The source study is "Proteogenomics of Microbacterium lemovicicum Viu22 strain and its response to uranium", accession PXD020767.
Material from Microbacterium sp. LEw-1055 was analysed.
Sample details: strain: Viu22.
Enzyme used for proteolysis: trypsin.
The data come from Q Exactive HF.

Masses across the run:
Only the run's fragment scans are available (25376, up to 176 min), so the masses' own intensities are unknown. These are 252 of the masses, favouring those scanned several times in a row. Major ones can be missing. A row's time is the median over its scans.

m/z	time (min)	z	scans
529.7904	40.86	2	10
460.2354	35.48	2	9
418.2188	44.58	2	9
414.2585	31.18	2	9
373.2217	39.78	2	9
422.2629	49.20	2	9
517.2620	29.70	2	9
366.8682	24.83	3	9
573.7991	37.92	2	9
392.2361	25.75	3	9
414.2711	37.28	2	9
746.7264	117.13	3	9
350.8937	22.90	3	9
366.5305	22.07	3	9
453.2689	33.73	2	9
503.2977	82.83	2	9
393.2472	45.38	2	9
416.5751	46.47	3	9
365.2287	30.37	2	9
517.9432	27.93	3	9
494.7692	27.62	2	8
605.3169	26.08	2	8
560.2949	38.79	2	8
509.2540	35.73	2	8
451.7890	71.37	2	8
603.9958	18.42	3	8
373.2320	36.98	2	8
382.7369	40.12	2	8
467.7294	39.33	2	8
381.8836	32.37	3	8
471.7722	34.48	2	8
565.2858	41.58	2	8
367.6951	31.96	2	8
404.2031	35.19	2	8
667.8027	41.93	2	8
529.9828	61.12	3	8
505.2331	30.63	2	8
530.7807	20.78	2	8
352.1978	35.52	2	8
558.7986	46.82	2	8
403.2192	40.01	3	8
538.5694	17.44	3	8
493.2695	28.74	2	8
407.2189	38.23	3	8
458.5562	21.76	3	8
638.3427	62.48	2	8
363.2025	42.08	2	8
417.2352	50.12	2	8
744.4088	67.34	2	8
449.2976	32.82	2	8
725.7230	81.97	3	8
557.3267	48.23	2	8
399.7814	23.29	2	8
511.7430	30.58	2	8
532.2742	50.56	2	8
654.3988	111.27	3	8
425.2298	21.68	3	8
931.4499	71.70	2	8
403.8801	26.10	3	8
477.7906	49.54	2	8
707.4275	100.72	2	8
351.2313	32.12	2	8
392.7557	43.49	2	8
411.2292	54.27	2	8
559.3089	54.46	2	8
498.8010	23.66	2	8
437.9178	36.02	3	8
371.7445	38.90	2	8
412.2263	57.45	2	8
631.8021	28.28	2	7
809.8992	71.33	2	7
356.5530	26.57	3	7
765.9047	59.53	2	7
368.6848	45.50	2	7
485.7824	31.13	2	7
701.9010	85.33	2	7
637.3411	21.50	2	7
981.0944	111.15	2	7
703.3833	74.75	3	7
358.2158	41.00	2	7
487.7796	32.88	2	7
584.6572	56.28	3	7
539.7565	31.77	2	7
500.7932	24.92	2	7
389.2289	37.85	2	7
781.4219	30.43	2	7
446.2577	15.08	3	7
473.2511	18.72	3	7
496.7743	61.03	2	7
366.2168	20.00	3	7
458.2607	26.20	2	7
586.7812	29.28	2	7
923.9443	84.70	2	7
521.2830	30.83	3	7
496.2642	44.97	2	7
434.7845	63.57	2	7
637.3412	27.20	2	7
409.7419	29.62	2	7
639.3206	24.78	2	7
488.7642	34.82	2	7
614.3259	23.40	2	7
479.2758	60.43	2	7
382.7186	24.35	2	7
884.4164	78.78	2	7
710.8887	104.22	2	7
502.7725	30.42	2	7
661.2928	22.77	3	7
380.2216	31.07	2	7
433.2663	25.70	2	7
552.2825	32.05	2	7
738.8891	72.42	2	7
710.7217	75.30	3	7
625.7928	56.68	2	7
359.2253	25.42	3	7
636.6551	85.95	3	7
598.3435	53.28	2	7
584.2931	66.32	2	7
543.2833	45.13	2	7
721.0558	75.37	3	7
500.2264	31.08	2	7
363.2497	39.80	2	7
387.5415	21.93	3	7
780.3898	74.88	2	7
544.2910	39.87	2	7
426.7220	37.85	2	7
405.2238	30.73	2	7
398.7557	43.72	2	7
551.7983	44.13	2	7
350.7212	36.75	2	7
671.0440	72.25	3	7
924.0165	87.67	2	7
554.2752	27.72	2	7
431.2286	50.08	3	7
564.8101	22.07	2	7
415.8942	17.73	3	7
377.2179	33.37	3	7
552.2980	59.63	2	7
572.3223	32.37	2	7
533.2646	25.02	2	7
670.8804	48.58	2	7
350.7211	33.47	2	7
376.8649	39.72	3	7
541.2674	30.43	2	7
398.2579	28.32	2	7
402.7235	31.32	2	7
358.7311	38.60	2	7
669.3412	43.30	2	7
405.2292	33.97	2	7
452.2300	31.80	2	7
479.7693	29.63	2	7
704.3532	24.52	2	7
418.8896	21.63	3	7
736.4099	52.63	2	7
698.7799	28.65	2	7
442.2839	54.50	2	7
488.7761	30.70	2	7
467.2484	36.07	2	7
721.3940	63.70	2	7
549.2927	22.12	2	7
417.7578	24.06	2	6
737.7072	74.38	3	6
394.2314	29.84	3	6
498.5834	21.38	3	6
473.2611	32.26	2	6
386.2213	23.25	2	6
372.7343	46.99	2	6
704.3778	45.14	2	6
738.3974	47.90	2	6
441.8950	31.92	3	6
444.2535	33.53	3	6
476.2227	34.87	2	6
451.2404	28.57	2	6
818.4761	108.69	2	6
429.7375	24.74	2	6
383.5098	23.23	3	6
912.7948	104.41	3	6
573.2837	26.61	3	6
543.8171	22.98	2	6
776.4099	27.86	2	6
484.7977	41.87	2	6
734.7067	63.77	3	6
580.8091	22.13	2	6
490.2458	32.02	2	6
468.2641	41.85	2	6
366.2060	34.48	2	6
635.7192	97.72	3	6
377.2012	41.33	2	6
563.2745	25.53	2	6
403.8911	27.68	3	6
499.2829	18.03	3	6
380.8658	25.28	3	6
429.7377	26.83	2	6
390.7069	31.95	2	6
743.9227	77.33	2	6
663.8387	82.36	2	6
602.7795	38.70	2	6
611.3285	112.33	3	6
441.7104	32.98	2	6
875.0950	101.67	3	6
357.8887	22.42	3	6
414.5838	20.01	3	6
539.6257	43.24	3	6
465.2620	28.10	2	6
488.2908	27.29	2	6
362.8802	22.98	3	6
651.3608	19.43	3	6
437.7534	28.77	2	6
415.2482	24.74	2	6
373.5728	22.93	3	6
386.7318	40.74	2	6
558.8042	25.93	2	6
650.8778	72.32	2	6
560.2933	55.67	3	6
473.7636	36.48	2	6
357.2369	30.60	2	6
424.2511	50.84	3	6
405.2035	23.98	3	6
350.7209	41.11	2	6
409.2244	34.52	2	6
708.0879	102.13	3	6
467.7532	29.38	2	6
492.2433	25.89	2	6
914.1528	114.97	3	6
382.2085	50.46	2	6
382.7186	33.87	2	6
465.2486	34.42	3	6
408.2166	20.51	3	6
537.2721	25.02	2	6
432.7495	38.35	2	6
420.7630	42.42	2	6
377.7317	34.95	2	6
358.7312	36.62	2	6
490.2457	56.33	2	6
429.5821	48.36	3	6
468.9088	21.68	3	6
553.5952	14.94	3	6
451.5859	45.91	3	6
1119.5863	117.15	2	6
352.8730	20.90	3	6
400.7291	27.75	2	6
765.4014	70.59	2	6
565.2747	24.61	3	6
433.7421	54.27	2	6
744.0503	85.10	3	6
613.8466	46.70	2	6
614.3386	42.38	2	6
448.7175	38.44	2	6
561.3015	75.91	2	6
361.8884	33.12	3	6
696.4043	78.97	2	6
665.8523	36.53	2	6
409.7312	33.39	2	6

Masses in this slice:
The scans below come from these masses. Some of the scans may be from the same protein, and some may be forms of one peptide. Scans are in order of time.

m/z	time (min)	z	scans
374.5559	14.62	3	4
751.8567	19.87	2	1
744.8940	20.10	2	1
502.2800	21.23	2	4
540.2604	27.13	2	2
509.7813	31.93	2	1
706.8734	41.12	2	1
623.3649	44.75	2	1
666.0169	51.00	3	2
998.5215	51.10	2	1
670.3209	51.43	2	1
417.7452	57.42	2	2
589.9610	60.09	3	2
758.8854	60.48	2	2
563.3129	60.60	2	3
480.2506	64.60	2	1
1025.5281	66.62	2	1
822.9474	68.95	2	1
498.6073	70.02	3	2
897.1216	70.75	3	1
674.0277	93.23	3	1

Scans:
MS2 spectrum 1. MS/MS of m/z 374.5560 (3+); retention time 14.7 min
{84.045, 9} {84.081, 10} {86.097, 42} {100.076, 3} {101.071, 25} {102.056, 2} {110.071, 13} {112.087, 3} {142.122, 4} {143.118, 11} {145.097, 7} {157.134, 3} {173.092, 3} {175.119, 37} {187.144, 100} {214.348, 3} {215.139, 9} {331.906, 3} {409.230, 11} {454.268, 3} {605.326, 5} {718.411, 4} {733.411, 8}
Proposed peptides:
  TLATLGRPHR, probability 0.90
Peak assignments: 86.10 is imm(L/I); 110.07 is imm(H); 112.09 is imm(R-NH3); 145.10 is internal AT-CO; 173.09 is internal AT; 175.12 is y1+; 187.14 is a2+; 215.14 is b2+; 409.23 is y3+; 454.27 is y8++; 605.33 is y5-NH3+; 718.41 is y6-NH3+

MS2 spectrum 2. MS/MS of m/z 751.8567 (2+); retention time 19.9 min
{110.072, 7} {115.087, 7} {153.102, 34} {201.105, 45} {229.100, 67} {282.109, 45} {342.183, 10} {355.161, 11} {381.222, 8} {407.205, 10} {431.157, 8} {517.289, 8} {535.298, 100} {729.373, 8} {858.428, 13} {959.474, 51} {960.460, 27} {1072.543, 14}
Proposed peptides:
  DSPMLTEGHPGPHK, probability 0.90
Peak assignments: 110.07 is imm(H); 201.11 is internal PM-CO; 229.10 is internal PM; 282.11 is b3-H2O+; 342.18 is internal PML; 381.22 is y3+; 431.16 is b4+; 535.30 is y5+; 729.37 is y7+; 858.43 is y8+; 959.47 is y9+; 1072.54 is y10+

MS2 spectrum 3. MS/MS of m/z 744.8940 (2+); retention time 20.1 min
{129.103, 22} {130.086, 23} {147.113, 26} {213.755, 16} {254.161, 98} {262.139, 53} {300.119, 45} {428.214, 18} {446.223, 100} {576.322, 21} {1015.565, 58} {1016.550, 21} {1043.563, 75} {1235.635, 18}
Proposed peptides:
  PRPPQPVEAAPSDK, probability 0.90
Peak assignments: 129.10 is y1-H2O+; 130.09 is y1-NH3+; 147.11 is y1+; 254.16 is b2+; 262.14 is y2+; 300.12 is internal PSD; 428.21 is y4-H2O+; 446.22 is y4+; 576.32 is b5+; 1015.57 is a10+; 1043.56 is b10+; 1235.64 is y12+

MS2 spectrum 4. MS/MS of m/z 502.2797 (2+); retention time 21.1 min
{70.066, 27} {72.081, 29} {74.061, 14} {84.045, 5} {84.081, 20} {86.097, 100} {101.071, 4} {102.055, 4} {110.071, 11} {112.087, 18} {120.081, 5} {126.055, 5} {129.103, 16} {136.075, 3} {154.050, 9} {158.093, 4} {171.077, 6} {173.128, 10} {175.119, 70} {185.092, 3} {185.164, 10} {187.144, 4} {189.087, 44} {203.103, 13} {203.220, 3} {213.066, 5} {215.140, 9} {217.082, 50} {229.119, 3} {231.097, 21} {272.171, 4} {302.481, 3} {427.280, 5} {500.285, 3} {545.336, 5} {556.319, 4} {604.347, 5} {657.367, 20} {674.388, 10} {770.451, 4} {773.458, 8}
Proposed peptides: unknown

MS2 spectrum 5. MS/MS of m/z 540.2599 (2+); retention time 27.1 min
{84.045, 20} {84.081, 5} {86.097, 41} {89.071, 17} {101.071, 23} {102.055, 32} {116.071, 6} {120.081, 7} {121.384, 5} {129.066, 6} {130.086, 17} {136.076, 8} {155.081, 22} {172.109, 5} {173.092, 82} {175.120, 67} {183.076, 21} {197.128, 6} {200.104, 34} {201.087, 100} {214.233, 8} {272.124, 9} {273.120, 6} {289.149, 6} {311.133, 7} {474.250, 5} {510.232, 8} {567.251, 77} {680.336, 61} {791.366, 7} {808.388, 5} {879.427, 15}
Proposed peptides:
  AEAQLGGYDR, probability 0.99
Peak assignments: 84.05 is imm(E-H2O); 86.10 is imm(L/I); 101.07 is imm(Q); 102.06 is imm(E); 136.08 is imm(Y); 172.11 is internal AQ-CO; 173.09 is a2+; 175.12 is y1+; 183.08 is b2-H2O+; 200.10 is internal AQ; 201.09 is b2+; 272.12 is b3+; 273.12 is y2-NH3+; 510.23 is y4+; 567.25 is y5+; 680.34 is y6+; 791.37 is y7-NH3+; 808.39 is y7+; 879.43 is y8+

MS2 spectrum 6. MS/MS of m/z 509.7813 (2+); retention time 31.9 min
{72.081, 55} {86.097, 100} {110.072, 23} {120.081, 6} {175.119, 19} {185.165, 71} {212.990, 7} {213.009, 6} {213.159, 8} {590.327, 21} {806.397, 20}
Proposed peptides:
  VITDGSLGTR, probability 0.90
From: Amidohydrolase (MTE01_24430, A0A4Y3QQ06, Microbacterium testaceum)
Peak assignments: 72.08 is imm(V); 86.10 is imm(L/I); 175.12 is y1+; 185.17 is a2+; 213.16 is b2+; 590.33 is y6+; 806.40 is y8+

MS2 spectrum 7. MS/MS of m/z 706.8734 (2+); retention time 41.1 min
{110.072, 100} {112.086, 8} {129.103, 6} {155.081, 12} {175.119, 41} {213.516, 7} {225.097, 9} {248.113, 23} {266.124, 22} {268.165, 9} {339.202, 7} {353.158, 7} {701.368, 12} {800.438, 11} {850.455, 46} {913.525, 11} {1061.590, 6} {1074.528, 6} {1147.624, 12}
Proposed peptides:
  GAHSFLVVANAGNR, probability 0.90
Peak assignments: 110.07 is imm(H); 112.09 is imm(R-NH3); 175.12 is y1+; 225.10 is internal HS; 248.11 is b3-H2O+; 266.12 is b3+; 353.16 is b4+; 701.37 is y7+; 800.44 is y8+; 913.53 is y9+; 1147.62 is y11+

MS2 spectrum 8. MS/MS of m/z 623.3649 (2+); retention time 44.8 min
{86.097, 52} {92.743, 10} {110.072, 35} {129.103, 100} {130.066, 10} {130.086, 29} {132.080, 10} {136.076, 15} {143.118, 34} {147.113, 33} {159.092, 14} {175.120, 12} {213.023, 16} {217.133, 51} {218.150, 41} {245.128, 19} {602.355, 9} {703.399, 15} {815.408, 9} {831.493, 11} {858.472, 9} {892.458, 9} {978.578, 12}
Proposed peptides:
  GLPFKTEAAIAK, probability 0.99
Peak assignments: 86.10 is imm(L/I); 129.10 is y1-H2O+; 130.09 is y1-NH3+; 143.12 is a2+; 147.11 is y1+; 217.13 is internal PF-CO; 218.15 is y2+; 245.13 is internal PF; 602.36 is y6+; 703.40 is y7+; 831.49 is y8+

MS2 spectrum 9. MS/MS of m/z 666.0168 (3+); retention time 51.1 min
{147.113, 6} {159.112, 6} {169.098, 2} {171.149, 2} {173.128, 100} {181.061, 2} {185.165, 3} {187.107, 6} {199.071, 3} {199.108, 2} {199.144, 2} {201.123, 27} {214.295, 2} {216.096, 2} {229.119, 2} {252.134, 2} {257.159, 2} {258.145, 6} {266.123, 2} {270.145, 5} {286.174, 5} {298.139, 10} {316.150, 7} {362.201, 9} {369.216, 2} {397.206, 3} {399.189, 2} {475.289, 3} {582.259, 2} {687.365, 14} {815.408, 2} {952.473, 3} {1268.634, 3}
Proposed peptides:
  TVESVVLSTQHQPDISQK, probability 0.90
Peak assignments: 147.11 is y1+; 159.11 is internal SV-CO; 169.10 is internal SV-H2O; 171.15 is internal VV-CO; 173.13 is a2+; 187.11 is internal SV; 199.14 is internal VV; 201.12 is b2+; 216.10 is internal SQ; 229.12 is internal VE; 257.16 is y2-H2O+; 258.15 is y2-NH3+; 266.12 is internal QH; 286.17 is internal SVV; 298.14 is internal VES-H2O; 316.15 is internal VES; 362.20 is y3+; 399.19 is b4-H2O+; 475.29 is y4+; 687.37 is y6+; 952.47 is y8+; 1268.63 is y11+

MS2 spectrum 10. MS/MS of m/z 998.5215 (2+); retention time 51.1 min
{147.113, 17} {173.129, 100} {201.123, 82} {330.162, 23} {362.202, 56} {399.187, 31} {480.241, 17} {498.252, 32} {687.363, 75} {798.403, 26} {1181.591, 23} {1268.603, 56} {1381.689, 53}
The same neutral mass as scan 9, at another charge and at about the same time. The peaks in common include scan 9's b2+, y1+, y3+ and y6+.
Proposed peptides:
  TVESVVLSTQHQPDISQK, probability 0.90
Peak assignments: 147.11 is y1+; 173.13 is a2+; 201.12 is b2+; 330.16 is b3+; 362.20 is y3+; 399.19 is b4-H2O+; 498.25 is b5-H2O+; 687.36 is y6+; 798.40 is y7-NH3+; 1181.59 is y10+; 1268.60 is y11+; 1381.69 is y12+

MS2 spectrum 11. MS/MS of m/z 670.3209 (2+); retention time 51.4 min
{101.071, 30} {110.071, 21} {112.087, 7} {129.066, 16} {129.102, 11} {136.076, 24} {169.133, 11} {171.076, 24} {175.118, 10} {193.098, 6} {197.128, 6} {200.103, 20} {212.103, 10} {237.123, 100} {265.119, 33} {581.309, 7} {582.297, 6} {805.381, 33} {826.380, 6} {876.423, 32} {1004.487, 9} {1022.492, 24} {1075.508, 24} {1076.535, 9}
Proposed peptides:
  TYAQAGLEEMAR, probability 0.90
From: Ornithine carbamoyltransferase (arcB, A0A4Y3QHP6, Microbacterium testaceum)
Peak assignments: 101.07 is imm(Q); 112.09 is imm(R-NH3); 129.07 is internal AG; 136.08 is imm(Y); 175.12 is y1+; 200.10 is internal AQ; 237.12 is a2+; 265.12 is b2+; 805.38 is y7+; 876.42 is y8+; 1004.49 is y9+; 1075.51 is y10+

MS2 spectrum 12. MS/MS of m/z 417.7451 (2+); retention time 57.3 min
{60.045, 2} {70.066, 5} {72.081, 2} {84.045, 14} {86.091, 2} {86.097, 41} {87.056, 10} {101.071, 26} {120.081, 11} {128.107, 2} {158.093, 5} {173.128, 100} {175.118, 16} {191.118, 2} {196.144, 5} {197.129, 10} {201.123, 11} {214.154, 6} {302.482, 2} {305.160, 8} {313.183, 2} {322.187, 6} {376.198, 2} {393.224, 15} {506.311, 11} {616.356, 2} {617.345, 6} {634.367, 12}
Proposed peptides:
  SLQLAFR, probability 0.99
From: DUF1844 domain-containing protein (DC432_01690, A0A2T7WXF6, Microbacterium testaceum)
Peak assignments: 60.05 is a1+; 84.05 is imm(Q-NH3); 86.10 is imm(L/I); 101.07 is imm(Q); 120.08 is imm(F); 158.09 is y1-NH3+; 173.13 is a2+; 175.12 is y1+; 201.12 is b2+; 305.16 is y2-NH3+; 322.19 is y2+; 376.20 is y3-NH3+; 393.22 is y3+; 506.31 is y4+; 617.35 is y5-NH3+; 634.37 is y5+

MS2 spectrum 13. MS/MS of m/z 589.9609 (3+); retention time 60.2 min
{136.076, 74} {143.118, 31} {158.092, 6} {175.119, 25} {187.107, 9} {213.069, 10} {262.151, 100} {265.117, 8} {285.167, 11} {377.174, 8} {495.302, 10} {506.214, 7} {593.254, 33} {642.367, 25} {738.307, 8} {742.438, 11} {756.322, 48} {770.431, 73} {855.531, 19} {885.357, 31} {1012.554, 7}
Proposed peptides:
  RQPLFAGIEYSEDSR, probability 0.99
Peak assignments: 136.08 is imm(Y); 158.09 is y1-NH3+; 175.12 is y1+; 262.15 is y2+; 285.17 is b2+; 377.17 is y3+; 495.30 is b4+; 506.21 is y4+; 593.25 is y5+; 642.37 is b5+; 738.31 is y6-H2O+; 742.44 is a7+; 756.32 is y6+; 770.43 is b7+; 885.36 is y7+; 1012.55 is b9+

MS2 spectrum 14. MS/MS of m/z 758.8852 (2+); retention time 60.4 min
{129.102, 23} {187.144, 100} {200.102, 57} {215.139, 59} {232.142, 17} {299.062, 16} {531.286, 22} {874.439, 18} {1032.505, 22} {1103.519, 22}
Proposed peptides:
  TLAQASADIDAVEGR, probability 0.90
Peak assignments: 187.14 is a2+; 200.10 is internal AQ; 215.14 is b2+; 232.14 is y2+; 531.29 is y5+; 874.44 is y8+; 1032.51 is y10+; 1103.52 is y11+

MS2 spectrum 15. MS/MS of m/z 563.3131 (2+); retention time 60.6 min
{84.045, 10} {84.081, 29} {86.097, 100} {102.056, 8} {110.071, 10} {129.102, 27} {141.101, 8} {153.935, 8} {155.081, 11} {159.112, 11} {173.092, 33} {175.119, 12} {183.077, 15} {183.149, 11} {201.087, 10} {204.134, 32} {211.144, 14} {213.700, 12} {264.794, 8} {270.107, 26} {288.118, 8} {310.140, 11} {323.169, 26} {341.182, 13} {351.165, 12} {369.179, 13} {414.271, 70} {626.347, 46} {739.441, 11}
Proposed peptides:
  EASVIPDPIGK, probability 0.99
From: DUF1844 domain-containing protein (DC432_01690, A0A2T7WXF6, Microbacterium testaceum)
Peak assignments: 84.05 is imm(E-H2O); 84.08 is imm(K-NH3); 86.10 is imm(L/I); 102.06 is a1+; 129.10 is y1-H2O+; 173.09 is a2+; 183.08 is b2-H2O+; 183.15 is internal IP-CO; 201.09 is b2+; 204.13 is y2+; 211.14 is internal IP; 270.11 is b3-H2O+; 288.12 is b3+; 310.14 is internal PDP; 369.18 is b4-H2O+; 414.27 is y4+; 626.35 is y6+; 739.44 is y7+

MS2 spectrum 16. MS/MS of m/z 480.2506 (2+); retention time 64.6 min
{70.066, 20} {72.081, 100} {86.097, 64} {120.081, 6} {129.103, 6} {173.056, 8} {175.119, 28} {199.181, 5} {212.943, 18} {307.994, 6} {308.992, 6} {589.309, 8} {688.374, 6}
Proposed peptides:
  DGVVWIDR, probability 0.99
From: D-inositol 3-phosphate glycosyltransferase (RSA3_12825, A0A147F5Q0, Microbacterium testaceum)
Peak assignments: 72.08 is imm(V); 86.10 is imm(L/I); 173.06 is b2+; 175.12 is y1+; 589.31 is y4+; 688.37 is y5+

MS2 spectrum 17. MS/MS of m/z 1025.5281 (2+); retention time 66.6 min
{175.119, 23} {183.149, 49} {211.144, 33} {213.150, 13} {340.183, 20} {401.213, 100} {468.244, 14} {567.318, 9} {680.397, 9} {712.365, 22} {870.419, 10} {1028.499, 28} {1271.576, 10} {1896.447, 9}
Proposed peptides:
  LVPIEQVQDGTGTPVDPER, probability 0.90
From: D-inositol 3-phosphate glycosyltransferase (RSA3_12825, A0A147F5Q0, Microbacterium testaceum)
Peak assignments: 175.12 is y1+; 183.15 is internal PI-CO; 211.14 is internal PI; 401.21 is y3+; 468.24 is internal PIEQ; 680.40 is b6+; 712.37 is y6+; 870.42 is y8+; 1028.50 is y10+; 1271.58 is y12+

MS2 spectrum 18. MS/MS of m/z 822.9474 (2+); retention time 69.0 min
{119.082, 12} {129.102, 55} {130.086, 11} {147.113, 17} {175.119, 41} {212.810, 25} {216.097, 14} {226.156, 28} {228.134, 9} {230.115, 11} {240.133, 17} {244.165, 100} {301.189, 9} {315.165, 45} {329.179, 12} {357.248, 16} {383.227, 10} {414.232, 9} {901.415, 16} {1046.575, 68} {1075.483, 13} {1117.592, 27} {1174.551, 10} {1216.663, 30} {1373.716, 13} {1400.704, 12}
Proposed peptides:
  GRGDMVGLDSSVILPK as its M+1 isotope, probability 0.90
From: Glycine--tRNA ligase (glyQS, A0A2T7WX27, Microbacterium testaceum)
Peak assignments: 129.10 is y1-H2O+; 130.09 is y1-NH3+; 147.11 is y1+; 226.16 is y2-H2O+; 244.17 is y2+; 357.25 is y3+; 901.42 is b9+; 1075.48 is b11+; 1174.55 is b12+; 1373.72 is y13+; 1400.70 is b14+

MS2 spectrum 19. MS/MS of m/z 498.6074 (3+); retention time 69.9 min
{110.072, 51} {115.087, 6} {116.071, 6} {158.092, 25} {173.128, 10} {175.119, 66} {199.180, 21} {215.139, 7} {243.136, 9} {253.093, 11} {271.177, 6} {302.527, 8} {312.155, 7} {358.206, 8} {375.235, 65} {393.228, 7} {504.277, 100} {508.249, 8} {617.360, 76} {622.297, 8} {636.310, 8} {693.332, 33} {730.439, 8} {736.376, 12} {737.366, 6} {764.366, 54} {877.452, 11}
Proposed peptides:
  AALHDGAGALLESLR, probability 0.99
Peak assignments: 110.07 is imm(H); 115.09 is a2+; 158.09 is y1-NH3+; 175.12 is y1+; 215.14 is internal LE-CO; 243.14 is internal LE; 253.09 is internal HD; 271.18 is y2-NH3+; 358.21 is y3-NH3+; 375.24 is y3+; 393.23 is b4+; 504.28 is y4+; 508.25 is b5+; 617.36 is y5+; 636.31 is b7+; 693.33 is b8+; 730.44 is y6+; 736.38 is a9+; 764.37 is b9+; 877.45 is b10+

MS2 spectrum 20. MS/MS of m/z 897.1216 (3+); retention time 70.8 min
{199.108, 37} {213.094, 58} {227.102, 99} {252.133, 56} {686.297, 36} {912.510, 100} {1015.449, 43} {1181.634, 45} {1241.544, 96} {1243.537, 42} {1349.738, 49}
Proposed peptides:
  RMPDADIESPEVPAPTAPAVENAAIK, probability 0.60
Peak assignments: 199.11 is internal PT; 227.10 is internal PE; 686.30 is b6+; 912.51 is y9+; 1015.45 is b9+; 1241.54 is b11+; 1349.74 is y14+

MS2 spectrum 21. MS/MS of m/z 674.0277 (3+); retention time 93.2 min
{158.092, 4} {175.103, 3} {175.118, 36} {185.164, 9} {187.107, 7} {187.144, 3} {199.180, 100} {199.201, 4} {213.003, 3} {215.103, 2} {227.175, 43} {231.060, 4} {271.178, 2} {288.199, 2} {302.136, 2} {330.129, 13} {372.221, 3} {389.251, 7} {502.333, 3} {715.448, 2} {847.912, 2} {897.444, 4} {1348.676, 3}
Proposed peptides:
  LLVDDVSDEYRNVITLR, probability 0.90
Peak assignments: 158.09 is y1-NH3+; 175.12 is y1+; 187.11 is internal VS; 199.18 is a2+; 215.10 is internal VD; 227.18 is b2+; 231.06 is internal DD; 271.18 is y2-NH3+; 288.20 is y2+; 302.14 is internal DVS; 330.13 is internal VDD; 372.22 is y3-NH3+; 389.25 is y3+; 502.33 is y4+; 715.45 is y6+; 847.91 is y14++; 897.44 is y15++; 1348.68 is y11-NH3+

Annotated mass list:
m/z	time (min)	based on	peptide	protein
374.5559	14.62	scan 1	TLATLGRPHR	-
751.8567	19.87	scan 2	DSPMLTEGHPGPHK	-
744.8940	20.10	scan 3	PRPPQPVEAAPSDK	-
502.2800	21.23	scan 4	unlabelled	-
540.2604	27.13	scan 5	AEAQLGGYDR	-
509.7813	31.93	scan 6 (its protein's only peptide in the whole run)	VITDGSLGTR	Amidohydrolase (A0A4Y3QQ06) (rests on one peptide)
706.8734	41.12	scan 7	GAHSFLVVANAGNR	-
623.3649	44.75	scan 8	GLPFKTEAAIAK	-
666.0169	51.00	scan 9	TVESVVLSTQHQPDISQK	-
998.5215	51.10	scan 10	TVESVVLSTQHQPDISQK	-
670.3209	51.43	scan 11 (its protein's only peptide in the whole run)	TYAQAGLEEMAR	arcB (rests on one peptide)
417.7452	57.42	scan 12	SLQLAFR	DUF1844 domain-containing protein (A0A2T7WXF6)
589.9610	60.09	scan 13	RQPLFAGIEYSEDSR	-
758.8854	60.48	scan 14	TLAQASADIDAVEGR	-
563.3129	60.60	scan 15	EASVIPDPIGK	DUF1844 domain-containing protein (A0A2T7WXF6)
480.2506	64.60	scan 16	DGVVWIDR	D-inositol 3-phosphate glycosyltransferase (A0A147F5Q0)
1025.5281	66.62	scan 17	LVPIEQVQDGTGTPVDPER	D-inositol 3-phosphate glycosyltransferase (A0A147F5Q0)
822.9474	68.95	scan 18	GRGDMVGLDSSVILPK as its M+1 isotope	glyQS
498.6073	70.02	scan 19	AALHDGAGALLESLR	-
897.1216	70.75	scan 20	RMPDADIESPEVPAPTAPAVENAAIK (uncertain)	-
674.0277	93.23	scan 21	LLVDDVSDEYRNVITLR	-

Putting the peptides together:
- Scans 12 and 15: 2 peptides of DUF1844 domain-containing protein (DC432_01690, A0A2T7WXF6, Microbacterium testaceum). These scans cover residues 110-127 of its 138 residues.
- Scans 16 and 17: 2 peptides of D-inositol 3-phosphate glycosyltransferase (RSA3_12825, A0A147F5Q0, Microbacterium testaceum). These scans cover residues 258-265 and 325-343 of its 396 residues.